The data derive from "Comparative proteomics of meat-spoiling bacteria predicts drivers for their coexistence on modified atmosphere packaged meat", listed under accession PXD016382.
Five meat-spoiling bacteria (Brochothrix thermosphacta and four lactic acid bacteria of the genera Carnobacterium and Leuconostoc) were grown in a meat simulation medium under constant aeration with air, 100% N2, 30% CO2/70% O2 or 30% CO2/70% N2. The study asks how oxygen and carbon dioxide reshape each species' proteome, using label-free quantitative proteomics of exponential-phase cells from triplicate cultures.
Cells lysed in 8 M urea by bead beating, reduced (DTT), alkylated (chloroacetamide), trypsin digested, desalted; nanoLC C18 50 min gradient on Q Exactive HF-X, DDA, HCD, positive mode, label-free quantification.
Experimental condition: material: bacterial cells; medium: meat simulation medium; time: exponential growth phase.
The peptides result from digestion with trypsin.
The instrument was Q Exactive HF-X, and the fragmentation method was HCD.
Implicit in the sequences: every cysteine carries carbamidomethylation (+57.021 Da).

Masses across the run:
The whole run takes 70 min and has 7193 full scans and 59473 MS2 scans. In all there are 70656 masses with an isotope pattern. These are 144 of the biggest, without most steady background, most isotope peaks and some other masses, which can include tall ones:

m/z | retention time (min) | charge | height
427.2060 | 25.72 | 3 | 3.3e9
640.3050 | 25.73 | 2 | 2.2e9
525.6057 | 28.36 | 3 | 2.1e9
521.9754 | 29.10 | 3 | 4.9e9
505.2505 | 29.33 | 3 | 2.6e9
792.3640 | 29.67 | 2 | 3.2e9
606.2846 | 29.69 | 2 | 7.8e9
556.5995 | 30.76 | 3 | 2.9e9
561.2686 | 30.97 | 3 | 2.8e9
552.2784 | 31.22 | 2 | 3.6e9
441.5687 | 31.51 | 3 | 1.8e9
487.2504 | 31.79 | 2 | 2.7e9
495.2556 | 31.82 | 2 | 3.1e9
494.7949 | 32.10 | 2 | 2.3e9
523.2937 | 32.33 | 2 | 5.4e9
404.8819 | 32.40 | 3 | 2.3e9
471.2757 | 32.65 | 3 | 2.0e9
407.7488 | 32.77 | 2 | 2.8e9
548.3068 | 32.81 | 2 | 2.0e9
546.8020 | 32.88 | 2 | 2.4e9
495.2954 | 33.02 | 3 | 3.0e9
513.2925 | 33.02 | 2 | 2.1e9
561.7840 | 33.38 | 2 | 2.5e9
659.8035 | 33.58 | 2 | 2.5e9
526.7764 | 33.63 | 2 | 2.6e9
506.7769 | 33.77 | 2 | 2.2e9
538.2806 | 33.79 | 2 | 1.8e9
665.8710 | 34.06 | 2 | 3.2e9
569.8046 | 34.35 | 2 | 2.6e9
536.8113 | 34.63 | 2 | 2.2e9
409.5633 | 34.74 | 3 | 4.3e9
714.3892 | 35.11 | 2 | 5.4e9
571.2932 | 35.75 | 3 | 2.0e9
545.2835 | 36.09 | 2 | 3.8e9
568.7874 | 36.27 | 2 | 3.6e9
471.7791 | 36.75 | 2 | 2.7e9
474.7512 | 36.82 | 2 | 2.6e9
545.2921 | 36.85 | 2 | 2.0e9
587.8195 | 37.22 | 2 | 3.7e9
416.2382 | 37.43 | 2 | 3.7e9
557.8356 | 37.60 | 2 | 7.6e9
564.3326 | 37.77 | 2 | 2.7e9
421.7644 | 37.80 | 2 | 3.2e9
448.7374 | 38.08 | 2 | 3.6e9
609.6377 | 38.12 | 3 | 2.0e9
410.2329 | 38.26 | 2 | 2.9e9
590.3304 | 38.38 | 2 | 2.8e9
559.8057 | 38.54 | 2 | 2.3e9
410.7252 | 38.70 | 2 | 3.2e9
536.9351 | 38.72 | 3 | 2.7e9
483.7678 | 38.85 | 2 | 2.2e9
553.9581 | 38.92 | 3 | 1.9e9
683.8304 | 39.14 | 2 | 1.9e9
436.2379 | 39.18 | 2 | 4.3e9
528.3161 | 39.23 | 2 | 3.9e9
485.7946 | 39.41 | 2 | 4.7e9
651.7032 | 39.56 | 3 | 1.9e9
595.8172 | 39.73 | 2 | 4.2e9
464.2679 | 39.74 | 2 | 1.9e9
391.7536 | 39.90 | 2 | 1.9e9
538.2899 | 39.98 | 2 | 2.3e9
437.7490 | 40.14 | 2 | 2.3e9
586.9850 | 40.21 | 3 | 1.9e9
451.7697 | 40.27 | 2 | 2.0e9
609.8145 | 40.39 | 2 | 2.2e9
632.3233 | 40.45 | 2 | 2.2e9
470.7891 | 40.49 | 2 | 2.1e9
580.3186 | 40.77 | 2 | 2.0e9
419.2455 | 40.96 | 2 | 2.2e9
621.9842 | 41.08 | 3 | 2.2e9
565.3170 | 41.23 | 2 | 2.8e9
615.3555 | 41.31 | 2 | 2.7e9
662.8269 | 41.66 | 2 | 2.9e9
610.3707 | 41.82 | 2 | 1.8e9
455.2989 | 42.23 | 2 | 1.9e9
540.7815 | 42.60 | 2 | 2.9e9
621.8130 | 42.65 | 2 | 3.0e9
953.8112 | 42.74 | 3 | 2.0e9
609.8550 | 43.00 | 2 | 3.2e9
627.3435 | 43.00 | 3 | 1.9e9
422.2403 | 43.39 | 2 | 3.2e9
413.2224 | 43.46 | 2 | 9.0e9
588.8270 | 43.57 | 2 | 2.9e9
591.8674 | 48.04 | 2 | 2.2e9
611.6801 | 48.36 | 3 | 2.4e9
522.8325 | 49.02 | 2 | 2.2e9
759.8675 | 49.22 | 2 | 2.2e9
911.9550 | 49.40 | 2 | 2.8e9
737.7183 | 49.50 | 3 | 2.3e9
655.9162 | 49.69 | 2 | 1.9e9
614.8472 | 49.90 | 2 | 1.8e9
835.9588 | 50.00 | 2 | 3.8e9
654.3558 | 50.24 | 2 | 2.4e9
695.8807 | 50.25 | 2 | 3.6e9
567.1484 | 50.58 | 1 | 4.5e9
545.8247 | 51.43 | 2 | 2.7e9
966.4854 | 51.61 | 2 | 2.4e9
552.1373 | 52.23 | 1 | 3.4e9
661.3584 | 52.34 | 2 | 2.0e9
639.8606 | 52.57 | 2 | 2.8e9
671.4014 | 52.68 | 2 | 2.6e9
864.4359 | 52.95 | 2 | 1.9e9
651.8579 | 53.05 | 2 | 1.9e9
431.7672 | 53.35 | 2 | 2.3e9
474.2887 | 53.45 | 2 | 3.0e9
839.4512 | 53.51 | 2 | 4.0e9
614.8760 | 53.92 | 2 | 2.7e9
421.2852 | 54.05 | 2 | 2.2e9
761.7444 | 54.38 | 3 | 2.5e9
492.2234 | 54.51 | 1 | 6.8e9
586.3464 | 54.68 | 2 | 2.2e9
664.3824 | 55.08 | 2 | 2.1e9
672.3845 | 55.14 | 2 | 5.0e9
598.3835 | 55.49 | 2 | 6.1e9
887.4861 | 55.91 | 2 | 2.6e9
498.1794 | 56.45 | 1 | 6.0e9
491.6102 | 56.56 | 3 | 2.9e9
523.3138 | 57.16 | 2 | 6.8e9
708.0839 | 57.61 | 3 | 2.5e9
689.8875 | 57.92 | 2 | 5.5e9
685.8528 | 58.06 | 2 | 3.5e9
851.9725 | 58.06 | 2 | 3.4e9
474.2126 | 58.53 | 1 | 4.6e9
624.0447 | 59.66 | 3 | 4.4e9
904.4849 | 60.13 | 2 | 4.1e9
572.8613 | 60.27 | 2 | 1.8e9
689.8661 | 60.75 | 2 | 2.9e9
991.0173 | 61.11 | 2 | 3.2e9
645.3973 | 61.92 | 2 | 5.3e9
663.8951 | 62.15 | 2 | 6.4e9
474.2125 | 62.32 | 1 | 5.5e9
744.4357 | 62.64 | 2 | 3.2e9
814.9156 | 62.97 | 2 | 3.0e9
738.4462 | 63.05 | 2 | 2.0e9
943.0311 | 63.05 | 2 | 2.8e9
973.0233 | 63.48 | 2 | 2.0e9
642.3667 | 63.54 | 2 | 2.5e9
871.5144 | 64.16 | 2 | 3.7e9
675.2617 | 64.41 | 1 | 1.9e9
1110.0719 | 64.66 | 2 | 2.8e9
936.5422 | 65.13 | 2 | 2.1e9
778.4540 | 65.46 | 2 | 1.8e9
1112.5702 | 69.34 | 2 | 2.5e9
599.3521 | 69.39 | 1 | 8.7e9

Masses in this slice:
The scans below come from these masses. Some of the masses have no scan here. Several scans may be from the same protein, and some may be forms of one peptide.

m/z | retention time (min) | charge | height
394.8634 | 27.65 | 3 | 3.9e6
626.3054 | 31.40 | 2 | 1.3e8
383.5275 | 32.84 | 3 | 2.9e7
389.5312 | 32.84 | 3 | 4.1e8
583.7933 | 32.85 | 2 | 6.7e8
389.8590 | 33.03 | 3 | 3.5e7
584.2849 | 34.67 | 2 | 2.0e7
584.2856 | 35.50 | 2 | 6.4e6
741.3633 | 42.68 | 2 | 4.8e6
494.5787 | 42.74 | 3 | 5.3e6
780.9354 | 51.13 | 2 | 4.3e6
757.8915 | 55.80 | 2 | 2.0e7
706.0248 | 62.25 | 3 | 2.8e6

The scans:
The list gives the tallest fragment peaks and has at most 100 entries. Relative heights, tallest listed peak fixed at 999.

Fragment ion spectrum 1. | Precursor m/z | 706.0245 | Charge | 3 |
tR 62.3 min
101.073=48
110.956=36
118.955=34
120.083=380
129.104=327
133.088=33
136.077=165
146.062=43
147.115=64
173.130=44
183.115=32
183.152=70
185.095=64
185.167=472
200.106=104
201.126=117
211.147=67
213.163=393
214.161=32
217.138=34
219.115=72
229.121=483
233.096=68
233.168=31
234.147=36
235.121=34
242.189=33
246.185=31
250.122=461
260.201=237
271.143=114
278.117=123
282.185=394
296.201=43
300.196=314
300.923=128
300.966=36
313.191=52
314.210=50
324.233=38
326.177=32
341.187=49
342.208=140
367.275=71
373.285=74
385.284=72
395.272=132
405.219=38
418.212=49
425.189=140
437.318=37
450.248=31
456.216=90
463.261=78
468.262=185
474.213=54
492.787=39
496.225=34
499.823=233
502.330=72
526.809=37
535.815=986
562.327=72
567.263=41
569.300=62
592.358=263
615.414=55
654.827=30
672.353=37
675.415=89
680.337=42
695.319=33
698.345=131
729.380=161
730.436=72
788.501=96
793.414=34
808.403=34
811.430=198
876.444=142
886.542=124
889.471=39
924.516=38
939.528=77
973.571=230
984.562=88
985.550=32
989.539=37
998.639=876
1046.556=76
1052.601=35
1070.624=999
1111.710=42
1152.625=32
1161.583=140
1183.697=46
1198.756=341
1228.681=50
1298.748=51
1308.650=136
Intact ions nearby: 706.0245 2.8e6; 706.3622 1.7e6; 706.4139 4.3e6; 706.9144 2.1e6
Fragment annotation: no ion series assigned
Best match: unidentified

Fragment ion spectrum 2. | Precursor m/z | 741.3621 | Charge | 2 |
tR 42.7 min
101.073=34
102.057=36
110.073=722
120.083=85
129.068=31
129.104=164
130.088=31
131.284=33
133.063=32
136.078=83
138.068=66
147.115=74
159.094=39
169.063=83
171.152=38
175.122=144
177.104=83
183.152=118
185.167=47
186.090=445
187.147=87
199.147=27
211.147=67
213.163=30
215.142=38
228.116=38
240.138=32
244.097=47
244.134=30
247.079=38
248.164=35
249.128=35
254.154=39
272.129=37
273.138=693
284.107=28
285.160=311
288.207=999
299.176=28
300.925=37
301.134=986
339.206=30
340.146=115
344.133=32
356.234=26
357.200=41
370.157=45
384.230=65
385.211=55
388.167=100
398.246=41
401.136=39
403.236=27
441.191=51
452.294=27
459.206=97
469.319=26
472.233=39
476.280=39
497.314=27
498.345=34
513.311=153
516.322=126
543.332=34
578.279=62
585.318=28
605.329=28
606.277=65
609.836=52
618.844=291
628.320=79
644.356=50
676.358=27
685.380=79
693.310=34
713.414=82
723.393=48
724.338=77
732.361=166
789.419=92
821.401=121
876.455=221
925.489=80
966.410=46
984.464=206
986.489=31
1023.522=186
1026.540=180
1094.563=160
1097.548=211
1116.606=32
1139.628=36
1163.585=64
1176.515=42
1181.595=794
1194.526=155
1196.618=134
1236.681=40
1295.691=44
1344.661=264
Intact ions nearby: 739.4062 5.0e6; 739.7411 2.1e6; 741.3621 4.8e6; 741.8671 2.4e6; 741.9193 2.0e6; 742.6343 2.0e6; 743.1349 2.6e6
Fragment annotation: 175.122 -> y1 +R | 288.207 -> y2 +I | 403.236 -> y3 +D | 516.322 -> y4 +L | 789.419 -> y7 +GTD | 876.455 -> y8 +S | 1023.522 -> y9 +F | 1094.563 -> y10 +A | 1181.595 -> y11 +S | 1344.661 -> y12 +Y | 301.134 -> b2 +HY | 388.167 -> b3 +S | 459.206 -> b4 +A | 606.277 -> b5 +F | 693.310 -> b6 +S | 966.410 -> b9 +GTD | 1194.526 -> b11 +LD | 1163.585 -> y11-H2O | 370.157 -> b3-H2O | 441.191 -> b4-H2O | 1176.515 -> b11-H2O | 273.138 -> a2 | 578.279 -> a5 | 732.361 -> precursor-H2O^2+ | 110.073 -> immonium H | 120.083 -> immonium F | 136.078 -> immonium Y
Best match: HYSAFSGTDLDIR, very strong, 99%
Apparently also in the isolation window: MDPITGEYGPFKK, charge 2, m/z 741.88; its peaks: 147.115 -> y1 | 247.079 -> b2 | 344.133 -> b3 | 925.489 -> y8 | 1026.540 -> y9 | 1139.628 -> y10 | 1236.681 -> y11

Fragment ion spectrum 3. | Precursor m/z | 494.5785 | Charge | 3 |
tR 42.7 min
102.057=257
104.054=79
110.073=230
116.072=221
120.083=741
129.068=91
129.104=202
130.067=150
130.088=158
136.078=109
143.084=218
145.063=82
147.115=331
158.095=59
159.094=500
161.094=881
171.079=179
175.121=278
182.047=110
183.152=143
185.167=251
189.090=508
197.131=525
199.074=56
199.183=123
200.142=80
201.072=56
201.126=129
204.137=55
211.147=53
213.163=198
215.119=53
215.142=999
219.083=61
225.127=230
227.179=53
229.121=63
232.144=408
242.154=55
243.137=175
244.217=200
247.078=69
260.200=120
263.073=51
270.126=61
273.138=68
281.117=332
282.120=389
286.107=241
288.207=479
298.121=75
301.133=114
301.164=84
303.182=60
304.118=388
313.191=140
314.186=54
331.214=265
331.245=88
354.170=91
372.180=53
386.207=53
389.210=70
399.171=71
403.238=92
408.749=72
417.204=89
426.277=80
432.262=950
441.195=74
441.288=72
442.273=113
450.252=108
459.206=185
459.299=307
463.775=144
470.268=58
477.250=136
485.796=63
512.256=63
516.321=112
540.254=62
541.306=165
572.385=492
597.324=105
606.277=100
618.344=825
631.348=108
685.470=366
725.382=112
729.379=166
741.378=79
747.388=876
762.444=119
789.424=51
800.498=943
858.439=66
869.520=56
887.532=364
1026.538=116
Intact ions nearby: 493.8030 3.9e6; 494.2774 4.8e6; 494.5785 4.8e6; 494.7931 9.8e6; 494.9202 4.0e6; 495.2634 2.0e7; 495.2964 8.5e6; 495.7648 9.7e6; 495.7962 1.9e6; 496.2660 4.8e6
Same neutral mass as scan 2, at another charge and at about the same time. The peaks in common include that scan's b2, b4, b5, y1, y2, y3, y4 and y7.
Fragment annotation: 175.121 -> y1 +R | 288.207 -> y2 +I | 403.238 -> y3 +D | 516.321 -> y4 +L | 631.348 -> y5 +D | 789.424 -> y7 +GT | 512.256 -> y9^2+ +FS | 301.133 -> b2 +HY | 459.206 -> b4 +SA | 606.277 -> b5 +F | 540.254 -> b10^2+ | 158.095 -> y1-NH3 | 386.207 -> y3-NH3 | 858.439 -> y8-H2O | 441.195 -> b4-H2O | 273.138 -> a2 | 110.073 -> immonium H | 120.083 -> immonium F | 136.078 -> immonium Y
Best match: HYSAFSGTDLDIR, strong, 90%
Apparently also in the isolation window: EIEWTVGR, charge 2, m/z 495.26; its peaks: 232.144 -> y2 | 243.137 -> b2 | 331.214 -> y3 | 372.180 -> b3 | 432.262 -> y4 | 618.344 -> y5 | 747.388 -> y6

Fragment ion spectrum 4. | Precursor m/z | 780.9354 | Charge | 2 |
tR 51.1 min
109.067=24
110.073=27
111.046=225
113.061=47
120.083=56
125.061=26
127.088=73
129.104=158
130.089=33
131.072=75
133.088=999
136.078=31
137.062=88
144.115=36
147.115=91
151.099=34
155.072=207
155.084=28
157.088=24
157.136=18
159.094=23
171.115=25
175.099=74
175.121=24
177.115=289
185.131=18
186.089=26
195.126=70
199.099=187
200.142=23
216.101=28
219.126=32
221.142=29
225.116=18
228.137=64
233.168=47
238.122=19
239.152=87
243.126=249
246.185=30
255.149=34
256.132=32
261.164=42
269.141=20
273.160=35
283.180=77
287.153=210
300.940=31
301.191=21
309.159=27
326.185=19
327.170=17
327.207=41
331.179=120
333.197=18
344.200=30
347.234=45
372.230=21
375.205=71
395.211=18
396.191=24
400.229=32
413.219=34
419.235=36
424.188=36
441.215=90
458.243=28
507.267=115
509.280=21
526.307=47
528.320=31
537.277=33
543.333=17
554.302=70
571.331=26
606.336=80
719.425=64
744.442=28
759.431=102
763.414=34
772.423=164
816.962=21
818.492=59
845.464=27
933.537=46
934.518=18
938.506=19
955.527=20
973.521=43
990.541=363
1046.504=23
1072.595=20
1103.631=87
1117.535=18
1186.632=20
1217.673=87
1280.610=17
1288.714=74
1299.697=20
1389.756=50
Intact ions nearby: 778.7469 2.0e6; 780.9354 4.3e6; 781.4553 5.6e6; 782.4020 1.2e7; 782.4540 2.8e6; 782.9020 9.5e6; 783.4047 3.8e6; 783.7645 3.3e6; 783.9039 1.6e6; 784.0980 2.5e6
Fragment annotation: 147.115 -> y1 +K | 246.185 -> y2 +V | 347.234 -> y3 +T | 507.267 -> y4 +C | 606.336 -> y5 +V | 719.425 -> y6 +I | 818.492 -> y7 +V | 990.541 -> y9 +GD | 1103.631 -> y10 +I | 1217.673 -> y11 +N | 1288.714 -> y12 +A | 1389.756 -> y13 +T | 273.160 -> b2 +(+43.01)-KT | 344.200 -> b3 +A | 458.243 -> b4 +N | 571.331 -> b5 +I | 955.527 -> b9 | 129.104 -> y1-H2O | 130.089 -> y1-NH3 | 973.521 -> y9-NH3 | 255.149 -> b2-H2O | 256.132 -> b2-NH3 | 326.185 -> b3-H2O | 327.170 -> b3-NH3 | 441.215 -> b4-NH3 | 554.302 -> b5-NH3 | 413.219 -> b8-NH3^2+ | 938.506 -> b9-NH3 | 144.115 -> a1 | 543.333 -> a5 | 772.423 -> precursor-NH3^2+
Best match: (+43.01)-KTANIGDVIVCTVK, strong, 90%

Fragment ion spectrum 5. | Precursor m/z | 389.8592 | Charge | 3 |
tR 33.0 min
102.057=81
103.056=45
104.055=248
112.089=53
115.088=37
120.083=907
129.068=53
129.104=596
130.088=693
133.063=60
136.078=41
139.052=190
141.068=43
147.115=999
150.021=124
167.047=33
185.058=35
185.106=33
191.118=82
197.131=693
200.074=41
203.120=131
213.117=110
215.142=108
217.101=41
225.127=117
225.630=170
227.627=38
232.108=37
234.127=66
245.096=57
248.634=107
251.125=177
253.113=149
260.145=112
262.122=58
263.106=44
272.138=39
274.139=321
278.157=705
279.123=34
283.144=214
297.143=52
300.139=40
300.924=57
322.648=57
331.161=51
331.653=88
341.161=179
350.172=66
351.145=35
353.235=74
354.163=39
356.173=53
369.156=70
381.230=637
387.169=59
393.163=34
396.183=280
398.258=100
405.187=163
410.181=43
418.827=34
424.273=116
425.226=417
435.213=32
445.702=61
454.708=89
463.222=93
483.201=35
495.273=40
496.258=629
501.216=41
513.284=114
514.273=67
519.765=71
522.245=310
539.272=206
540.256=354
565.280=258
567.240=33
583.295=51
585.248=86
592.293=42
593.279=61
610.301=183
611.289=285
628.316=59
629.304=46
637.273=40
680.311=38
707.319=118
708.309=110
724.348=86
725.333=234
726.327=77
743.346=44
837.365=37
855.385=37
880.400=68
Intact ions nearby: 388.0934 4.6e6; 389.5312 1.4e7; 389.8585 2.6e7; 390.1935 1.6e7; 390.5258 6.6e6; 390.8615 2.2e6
Fragment annotation: 147.115 -> y1 +K | 278.157 -> y2 +M | 425.226 -> y3 +F | 213.117 -> y3^2+ | 540.256 -> y4 +N(+0.98) | 463.222 -> y7^2+ +RDN | 519.765 -> y8^2+ +L | 514.273 -> b4 | 628.316 -> b5 +N | 743.346 -> b6 +N(+0.98) | 445.702 -> b7^2+ +F | 129.104 -> y1-H2O | 130.088 -> y1-NH3 | 260.145 -> y2-H2O | 522.245 -> y4-H2O | 262.122 -> y4-NH3^2+ | 637.273 -> y5-NH3 | 454.708 -> y7-NH3^2+ | 225.127 -> b2-H2O | 381.230 -> b3-H2O | 191.118 -> b3-H2O^2+ | 496.258 -> b4-H2O | 248.634 -> b4-H2O^2+ | 610.301 -> b5-H2O | 611.289 -> b5-NH3 | 725.333 -> b6-H2O | 726.327 -> b6-NH3 | 102.057 -> a1 | 215.142 -> a2 | 263.106 -> internal-N(+0.98)F | 272.138 -> internal-RD | 501.216 -> internal-RDNN(+0.98) | 104.055 -> immonium M | 112.089 -> immonium R-NH3 | 120.083 -> immonium F
Best match: ELRDNN(+0.98)FMK, moderate, 70% / ELRDN(+0.98)NFMK, very weak, 25%
The fragments leave the site open.

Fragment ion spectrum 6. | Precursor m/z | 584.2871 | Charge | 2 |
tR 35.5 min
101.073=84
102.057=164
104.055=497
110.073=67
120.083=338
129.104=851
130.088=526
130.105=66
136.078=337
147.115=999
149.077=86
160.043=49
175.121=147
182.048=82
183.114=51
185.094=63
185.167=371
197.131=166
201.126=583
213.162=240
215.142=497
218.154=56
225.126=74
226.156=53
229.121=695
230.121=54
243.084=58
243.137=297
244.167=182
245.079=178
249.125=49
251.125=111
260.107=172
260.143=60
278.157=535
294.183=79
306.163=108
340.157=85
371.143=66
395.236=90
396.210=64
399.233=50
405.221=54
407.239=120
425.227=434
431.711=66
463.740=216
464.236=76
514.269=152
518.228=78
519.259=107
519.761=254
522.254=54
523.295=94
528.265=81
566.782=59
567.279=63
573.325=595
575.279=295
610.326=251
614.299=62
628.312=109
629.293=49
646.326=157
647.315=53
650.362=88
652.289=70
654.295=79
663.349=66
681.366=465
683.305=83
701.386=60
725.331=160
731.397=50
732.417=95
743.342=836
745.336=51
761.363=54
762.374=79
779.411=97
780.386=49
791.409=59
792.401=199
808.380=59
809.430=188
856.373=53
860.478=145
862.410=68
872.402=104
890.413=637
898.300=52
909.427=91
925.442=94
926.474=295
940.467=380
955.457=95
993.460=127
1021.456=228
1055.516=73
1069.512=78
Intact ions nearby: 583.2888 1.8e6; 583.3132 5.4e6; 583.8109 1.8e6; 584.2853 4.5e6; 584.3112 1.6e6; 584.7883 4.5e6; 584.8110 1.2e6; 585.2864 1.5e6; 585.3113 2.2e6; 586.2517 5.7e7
Fragment annotation: 147.115 -> y1 +K | 278.157 -> y2 +M | 425.227 -> y3 +F | 654.295 -> y5 +NN(+0.98) | 519.761 -> y8^2+ +LRD | 243.137 -> b2 +EL | 514.269 -> b4 +RD | 628.312 -> b5 +N | 743.342 -> b6 +N(+0.98) | 890.413 -> b7 +F | 1021.456 -> b8 +M | 129.104 -> y1-H2O | 130.088 -> y1-NH3 | 225.126 -> b2-H2O | 249.125 -> b4-NH3^2+ | 725.331 -> b6-H2O | 872.402 -> b7-H2O | 102.057 -> a1 | 215.142 -> a2 | 993.460 -> a8 | 575.279 -> precursor-H2O^2+ | 104.055 -> immonium M | 120.083 -> immonium F
Best match: ELRDNN(+0.98)FMK, strong, 95%

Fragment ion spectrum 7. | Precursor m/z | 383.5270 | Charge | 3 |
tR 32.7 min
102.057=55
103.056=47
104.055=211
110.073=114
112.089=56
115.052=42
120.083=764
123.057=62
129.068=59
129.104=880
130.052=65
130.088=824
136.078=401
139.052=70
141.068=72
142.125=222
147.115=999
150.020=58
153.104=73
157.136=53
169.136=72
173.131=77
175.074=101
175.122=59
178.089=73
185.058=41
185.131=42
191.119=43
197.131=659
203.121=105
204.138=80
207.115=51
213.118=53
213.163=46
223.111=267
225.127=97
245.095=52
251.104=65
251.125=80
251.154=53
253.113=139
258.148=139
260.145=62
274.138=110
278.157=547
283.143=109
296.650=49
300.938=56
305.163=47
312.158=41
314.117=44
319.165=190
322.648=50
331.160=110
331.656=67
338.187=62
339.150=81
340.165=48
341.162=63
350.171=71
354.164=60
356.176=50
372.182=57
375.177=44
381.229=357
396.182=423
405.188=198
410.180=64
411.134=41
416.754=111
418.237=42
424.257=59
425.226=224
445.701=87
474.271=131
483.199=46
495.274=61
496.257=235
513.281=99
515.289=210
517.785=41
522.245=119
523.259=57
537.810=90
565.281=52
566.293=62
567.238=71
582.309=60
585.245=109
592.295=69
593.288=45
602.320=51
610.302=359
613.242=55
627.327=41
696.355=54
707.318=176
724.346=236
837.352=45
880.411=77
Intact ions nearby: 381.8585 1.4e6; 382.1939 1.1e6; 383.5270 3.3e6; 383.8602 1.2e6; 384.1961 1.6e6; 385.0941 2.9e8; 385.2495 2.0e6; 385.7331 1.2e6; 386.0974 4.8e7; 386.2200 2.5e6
Relative to scan 6, this peptide measures about 19.00 Da lighter. The peaks in common include scan 6's y1, y2 and y3. Shifted by that mass: scan 6's b6 to 724.346.
Fragment annotation: 147.115 -> y1 +K | 278.157 -> y2 +M | 425.226 -> y3 +F | 213.118 -> y3^2+ | 225.127 -> b2 +(-18.01)-EL | 381.229 -> b3 +R | 191.119 -> b3^2+ | 496.257 -> b4 +D | 610.302 -> b5 +N | 724.346 -> b6 +N | 129.104 -> y1-H2O | 130.088 -> y1-NH3 | 260.145 -> y2-H2O | 522.245 -> y4-NH3 | 207.115 -> b2-H2O | 592.295 -> b5-H2O | 296.650 -> b5-H2O^2+ | 707.318 -> b6-NH3 | 354.164 -> b6-NH3^2+ | 197.131 -> a2 | 582.309 -> a5 | 696.355 -> a6 | 102.057 -> immonium E | 104.055 -> immonium M | 112.089 -> immonium R-NH3 | 120.083 -> immonium F
Best match: (-18.01)-ELRDNNFMK, weak, 60%

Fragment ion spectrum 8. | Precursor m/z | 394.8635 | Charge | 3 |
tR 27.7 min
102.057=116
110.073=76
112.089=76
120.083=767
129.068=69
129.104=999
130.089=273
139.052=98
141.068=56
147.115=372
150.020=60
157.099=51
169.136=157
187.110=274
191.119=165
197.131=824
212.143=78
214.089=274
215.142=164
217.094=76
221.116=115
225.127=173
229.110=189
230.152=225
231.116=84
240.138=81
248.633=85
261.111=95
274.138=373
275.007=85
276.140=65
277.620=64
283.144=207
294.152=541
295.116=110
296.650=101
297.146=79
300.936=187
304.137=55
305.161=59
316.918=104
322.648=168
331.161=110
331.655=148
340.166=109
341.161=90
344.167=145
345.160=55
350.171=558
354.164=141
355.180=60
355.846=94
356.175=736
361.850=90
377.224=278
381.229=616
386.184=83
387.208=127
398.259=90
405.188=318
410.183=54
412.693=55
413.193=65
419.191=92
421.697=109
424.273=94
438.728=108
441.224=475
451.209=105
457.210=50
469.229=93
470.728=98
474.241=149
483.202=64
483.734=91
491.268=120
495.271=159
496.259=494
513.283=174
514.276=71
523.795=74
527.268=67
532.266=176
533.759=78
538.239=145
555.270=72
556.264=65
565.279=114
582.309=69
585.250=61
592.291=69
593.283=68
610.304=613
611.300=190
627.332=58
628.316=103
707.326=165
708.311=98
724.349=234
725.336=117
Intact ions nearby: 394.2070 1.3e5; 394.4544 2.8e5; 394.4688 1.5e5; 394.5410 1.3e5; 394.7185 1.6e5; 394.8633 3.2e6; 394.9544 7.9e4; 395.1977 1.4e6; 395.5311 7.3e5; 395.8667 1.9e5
Compared with scan 6, this peptide measures about 15.01 Da heavier. The peaks in common include that scan's b4, b5 and y1. Moved by the same mass, divided by the ion's charge: scan 6's y8^2+ to 527.268.
Fragment annotation: 147.115 -> y1 +K | 294.152 -> y2 +M(+15.99) | 441.224 -> y3 +F | 221.116 -> y3^2+ | 555.270 -> y4 +N | 470.728 -> y7^2+ +RDN | 527.268 -> y8^2+ +L | 514.276 -> b4 | 628.316 -> b5 +N | 129.104 -> y1-H2O | 130.089 -> y1-NH3 | 230.152 -> y2-CH4SO | 276.140 -> y2-H2O | 377.224 -> y3-CH4SO | 491.268 -> y4-CH4SO | 538.239 -> y4-NH3 | 438.728 -> y7-CH4SO^2+ | 495.271 -> y8-CH4SO^2+ | 225.127 -> b2-H2O | 381.229 -> b3-H2O | 191.119 -> b3-H2O^2+ | 496.259 -> b4-H2O | 248.633 -> b4-H2O^2+ | 610.304 -> b5-H2O | 724.349 -> b6-H2O | 725.336 -> b6-NH3 | 102.057 -> a1 | 215.142 -> a2 | 386.184 -> internal-RDN | 112.089 -> immonium R-NH3 | 120.083 -> immonium F
Best match: ELRDNNFM(+15.99)K, very strong, 99%

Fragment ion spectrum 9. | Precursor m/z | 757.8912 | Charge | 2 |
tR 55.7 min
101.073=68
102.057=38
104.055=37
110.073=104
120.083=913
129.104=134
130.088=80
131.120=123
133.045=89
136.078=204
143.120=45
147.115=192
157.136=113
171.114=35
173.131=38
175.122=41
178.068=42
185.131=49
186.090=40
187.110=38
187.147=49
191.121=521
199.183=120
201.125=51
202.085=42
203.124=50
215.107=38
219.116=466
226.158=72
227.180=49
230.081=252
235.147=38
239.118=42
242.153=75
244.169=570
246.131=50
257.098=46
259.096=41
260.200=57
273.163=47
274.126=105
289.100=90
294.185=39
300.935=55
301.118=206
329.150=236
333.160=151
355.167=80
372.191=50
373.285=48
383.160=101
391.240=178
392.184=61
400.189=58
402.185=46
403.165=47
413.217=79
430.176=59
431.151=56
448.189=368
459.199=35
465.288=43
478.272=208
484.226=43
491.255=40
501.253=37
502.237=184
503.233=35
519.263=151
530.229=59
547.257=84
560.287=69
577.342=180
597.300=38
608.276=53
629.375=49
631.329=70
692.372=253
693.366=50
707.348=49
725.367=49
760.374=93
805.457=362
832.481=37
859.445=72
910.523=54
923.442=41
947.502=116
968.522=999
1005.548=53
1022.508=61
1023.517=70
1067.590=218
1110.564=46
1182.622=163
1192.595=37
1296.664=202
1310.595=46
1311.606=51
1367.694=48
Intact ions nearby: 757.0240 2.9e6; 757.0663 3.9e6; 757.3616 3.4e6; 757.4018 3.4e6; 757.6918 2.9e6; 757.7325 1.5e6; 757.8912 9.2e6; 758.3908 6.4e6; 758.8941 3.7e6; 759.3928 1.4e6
Fragment annotation: 147.115 -> y1 +K | 244.169 -> y2 +P | 391.240 -> y3 +F | 478.272 -> y4 +S | 577.342 -> y5 +V | 692.372 -> y6 +D | 805.457 -> y7 +L | 968.522 -> y8 +Y | 1067.590 -> y9 +V | 1182.622 -> y10 +D | 1296.664 -> y11 +N | 1367.694 -> y12 +A | 219.116 -> b2 +FA | 333.160 -> b3 +N | 448.189 -> b4 +D | 547.257 -> b5 +V | 129.104 -> y1-H2O | 130.088 -> y1-NH3 | 226.158 -> y2-H2O | 430.176 -> b4-H2O | 530.229 -> b5-NH3 | 191.121 -> a2 | 519.263 -> a5 | 186.090 -> internal-AN | 187.110 -> internal-VS | 202.085 -> internal-ND-CO | 215.107 -> internal-DV | 230.081 -> internal-ND | 301.118 -> internal-AND | 329.150 -> internal-NDV | 392.184 -> internal-YLD | 400.189 -> internal-ANDV | 491.255 -> internal-DVYL | 120.083 -> immonium F | 136.078 -> immonium Y
Best match: FANDVYLDVSFPK, very strong, 99%
Apparently also in the isolation window: LCQSIEEVCQYVEAFHEK, charge 3, m/z 757.02; its peaks: 274.126 -> b2 | 402.185 -> b3 | 413.217 -> y3 | 560.287 -> y4 | 631.329 -> y5 | 760.374 -> y6 | 859.445 -> y7 | 1022.508 -> y8 | 1310.595 -> y10

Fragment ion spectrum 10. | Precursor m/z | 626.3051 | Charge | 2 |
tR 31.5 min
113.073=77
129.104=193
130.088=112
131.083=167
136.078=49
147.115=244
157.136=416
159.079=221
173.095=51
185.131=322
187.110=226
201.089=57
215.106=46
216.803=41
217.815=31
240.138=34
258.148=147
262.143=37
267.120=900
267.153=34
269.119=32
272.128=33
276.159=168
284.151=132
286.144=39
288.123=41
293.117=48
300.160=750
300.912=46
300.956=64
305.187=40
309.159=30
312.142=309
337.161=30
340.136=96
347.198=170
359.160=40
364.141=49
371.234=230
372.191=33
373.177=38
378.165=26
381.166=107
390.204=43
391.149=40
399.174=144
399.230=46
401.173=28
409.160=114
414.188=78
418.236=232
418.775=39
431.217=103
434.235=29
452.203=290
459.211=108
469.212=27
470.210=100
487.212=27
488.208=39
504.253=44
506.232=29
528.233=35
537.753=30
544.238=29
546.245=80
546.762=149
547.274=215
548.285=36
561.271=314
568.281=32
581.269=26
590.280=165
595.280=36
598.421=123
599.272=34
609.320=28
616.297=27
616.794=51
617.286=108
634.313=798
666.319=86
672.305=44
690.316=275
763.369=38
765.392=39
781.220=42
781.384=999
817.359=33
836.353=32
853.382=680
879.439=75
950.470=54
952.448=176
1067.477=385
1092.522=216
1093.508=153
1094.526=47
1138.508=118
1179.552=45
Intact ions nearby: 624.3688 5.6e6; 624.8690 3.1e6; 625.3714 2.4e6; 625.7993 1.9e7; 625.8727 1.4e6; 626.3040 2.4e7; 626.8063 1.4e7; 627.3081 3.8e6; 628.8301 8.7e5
Fragment annotation: 147.115 -> y1 +K | 262.143 -> y2 +D | 390.204 -> y3 +Q | 504.253 -> y4 +N | 561.271 -> y5 +G | 690.316 -> y6 +E | 853.382 -> y7 +Y | 952.448 -> y8 +V | 1067.477 -> y9 +D | 1138.508 -> y10 +A | 185.131 -> b2 +LA | 300.160 -> b3 +D | 399.230 -> b4 +V | 129.104 -> y1-H2O | 130.088 -> y1-NH3 | 372.191 -> y3-H2O | 373.177 -> y3-NH3 | 544.238 -> y5-NH3 | 672.305 -> y6-H2O | 836.353 -> y7-NH3 | 157.136 -> a2 | 371.234 -> a4 | 286.144 -> internal-ADV | 136.078 -> immonium Y
Best match: LADVYEGNQDK, very strong, 99%
Apparently also in the isolation window: EATANVTMEASK, charge 2, m/z 626.31; its peaks: 201.089 -> b2 | 305.187 -> y3 | 666.319 -> y6 | 765.392 -> y7 | 879.439 -> y8 | 950.470 -> y9

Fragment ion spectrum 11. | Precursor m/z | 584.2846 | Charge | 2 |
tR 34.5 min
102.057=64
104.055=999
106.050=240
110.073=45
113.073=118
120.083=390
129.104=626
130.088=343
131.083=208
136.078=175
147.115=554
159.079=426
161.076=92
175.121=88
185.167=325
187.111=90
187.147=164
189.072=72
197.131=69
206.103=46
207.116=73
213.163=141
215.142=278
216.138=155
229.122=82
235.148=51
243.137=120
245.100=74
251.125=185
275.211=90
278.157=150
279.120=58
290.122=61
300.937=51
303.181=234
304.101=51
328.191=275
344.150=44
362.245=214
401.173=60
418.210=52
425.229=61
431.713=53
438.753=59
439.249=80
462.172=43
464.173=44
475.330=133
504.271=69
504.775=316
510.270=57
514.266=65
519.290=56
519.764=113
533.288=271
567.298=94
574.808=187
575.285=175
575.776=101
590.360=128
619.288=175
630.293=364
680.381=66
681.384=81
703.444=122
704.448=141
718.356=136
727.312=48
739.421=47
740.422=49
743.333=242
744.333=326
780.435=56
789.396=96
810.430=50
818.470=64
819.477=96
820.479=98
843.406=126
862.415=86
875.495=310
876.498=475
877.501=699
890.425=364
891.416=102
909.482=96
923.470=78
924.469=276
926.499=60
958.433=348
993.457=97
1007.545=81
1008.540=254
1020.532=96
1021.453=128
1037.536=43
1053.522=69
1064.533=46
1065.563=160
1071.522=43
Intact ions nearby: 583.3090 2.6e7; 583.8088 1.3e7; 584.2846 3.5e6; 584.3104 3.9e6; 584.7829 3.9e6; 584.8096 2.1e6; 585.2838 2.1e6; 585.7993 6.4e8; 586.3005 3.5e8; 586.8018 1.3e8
Fragment annotation: 147.115 -> y1 +K | 278.157 -> y2 +M | 425.229 -> y3 +F | 519.764 -> y8^2+ | 243.137 -> b2 +EL | 514.266 -> b4 +RD | 743.333 -> b6 +NN(+0.98) | 890.425 -> b7 +F | 1021.453 -> b8 +M | 129.104 -> y1-H2O | 130.088 -> y1-NH3 | 102.057 -> a1 | 215.142 -> a2 | 862.415 -> a7 | 993.457 -> a8 | 575.285 -> precursor-H2O^2+ | 575.776 -> precursor-NH3^2+ | 104.055 -> immonium M | 120.083 -> immonium F
Best match: ELRDNN(+0.98)FMK, weak, 50% / ELRDN(+0.98)NFMK, very weak, 30%
The fragments leave the site open.

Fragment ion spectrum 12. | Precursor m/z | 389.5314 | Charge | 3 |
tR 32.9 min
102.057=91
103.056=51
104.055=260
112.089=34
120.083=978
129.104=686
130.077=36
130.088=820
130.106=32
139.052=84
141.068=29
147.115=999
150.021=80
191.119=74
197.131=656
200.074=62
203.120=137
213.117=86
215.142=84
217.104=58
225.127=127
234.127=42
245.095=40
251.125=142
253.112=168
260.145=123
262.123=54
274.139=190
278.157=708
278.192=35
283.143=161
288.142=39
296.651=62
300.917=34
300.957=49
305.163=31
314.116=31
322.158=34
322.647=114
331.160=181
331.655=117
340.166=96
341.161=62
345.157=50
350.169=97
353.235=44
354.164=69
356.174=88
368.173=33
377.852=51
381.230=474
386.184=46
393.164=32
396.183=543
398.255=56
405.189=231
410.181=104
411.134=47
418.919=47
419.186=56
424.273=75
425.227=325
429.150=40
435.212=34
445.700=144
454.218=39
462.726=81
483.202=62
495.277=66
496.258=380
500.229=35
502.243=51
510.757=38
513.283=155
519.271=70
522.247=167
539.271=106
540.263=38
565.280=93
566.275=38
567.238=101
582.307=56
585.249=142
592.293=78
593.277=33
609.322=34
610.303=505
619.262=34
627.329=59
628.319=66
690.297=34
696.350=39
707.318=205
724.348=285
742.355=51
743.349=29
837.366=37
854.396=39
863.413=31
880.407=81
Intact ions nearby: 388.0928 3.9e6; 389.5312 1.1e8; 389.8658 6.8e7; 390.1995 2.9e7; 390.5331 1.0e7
Compared with scan 6, the neutral mass is about 0.99 Da lighter. Recurring here: that scan's b5, y1, y2 and y3. Moved by the same mass, divided by the ion's charge: that scan's b6 to 742.355, y8^2+ to 519.271.
Fragment annotation: 147.115 -> y1 +K | 278.157 -> y2 +M | 425.227 -> y3 +F | 213.117 -> y3^2+ | 539.271 -> y4 +N | 462.726 -> y7^2+ +RDN | 519.271 -> y8^2+ +L | 628.319 -> b5 | 742.355 -> b6 +N | 129.104 -> y1-H2O | 130.088 -> y1-NH3 | 260.145 -> y2-H2O | 522.247 -> y4-NH3 | 454.218 -> y7-NH3^2+ | 510.757 -> y8-NH3^2+ | 225.127 -> b2-H2O | 381.230 -> b3-H2O | 191.119 -> b3-H2O^2+ | 496.258 -> b4-H2O | 610.303 -> b5-H2O | 724.348 -> b6-H2O | 102.057 -> a1 | 215.142 -> a2 | 234.127 -> internal-NF-CO | 262.123 -> internal-NF | 386.184 -> internal-RDN | 393.164 -> internal-NFM | 500.229 -> internal-RDNN | 104.055 -> immonium M | 112.089 -> immonium R-NH3 | 120.083 -> immonium F | 130.106 -> y1-H2O 13C
Best match: ELRDNNFMK, very strong, 99%

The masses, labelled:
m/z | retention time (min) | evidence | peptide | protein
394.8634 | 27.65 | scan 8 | ELRDNNFM(+15.99)K | rplN
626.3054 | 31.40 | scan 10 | LADVYEGNQDK | a variant or close relative of Cysteine hydrolase (A0AAW8RBX2)
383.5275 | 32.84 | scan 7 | (-18.01)-ELRDNNFMK (uncertain) | rplN, if the peptide is right
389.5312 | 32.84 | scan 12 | ELRDNNFMK | rplN
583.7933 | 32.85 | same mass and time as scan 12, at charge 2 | ELRDNNFMK | rplN
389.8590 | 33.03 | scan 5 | ELRDNN(+0.98)FMK (site uncertain) | rplN
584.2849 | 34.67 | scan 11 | ELRDNN(+0.98)FMK (only a guess) | rplN, if the peptide is right
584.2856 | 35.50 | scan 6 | ELRDNN(+0.98)FMK | rplN
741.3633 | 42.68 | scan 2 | HYSAFSGTDLDIR | Cysteine hydrolase (A0AAW8RBX2)
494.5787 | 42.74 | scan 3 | HYSAFSGTDLDIR | Cysteine hydrolase (A0AAW8RBX2)
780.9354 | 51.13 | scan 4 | (+43.01)-KTANIGDVIVCTVK | rplN
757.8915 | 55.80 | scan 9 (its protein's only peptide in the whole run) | FANDVYLDVSFPK | UPF0346 protein MX635_11525 (A0AAW8RDM7) (rests on one peptide)
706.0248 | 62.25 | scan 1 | no label | -

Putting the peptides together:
- Scans 2, 3 and 10: 2 peptides of Cysteine hydrolase (MX635_06345, A0AAW8RBX2) or of its close relatives.
- Scans 4, 5, 6, 8 and 12: 2 peptides of Large ribosomal subunit protein uL14 (rplN, A0A2R7ZTY3). These scans cover residues 31-44 and 105-113 of its 122 residues. Scans 7 and 11 may belong here too.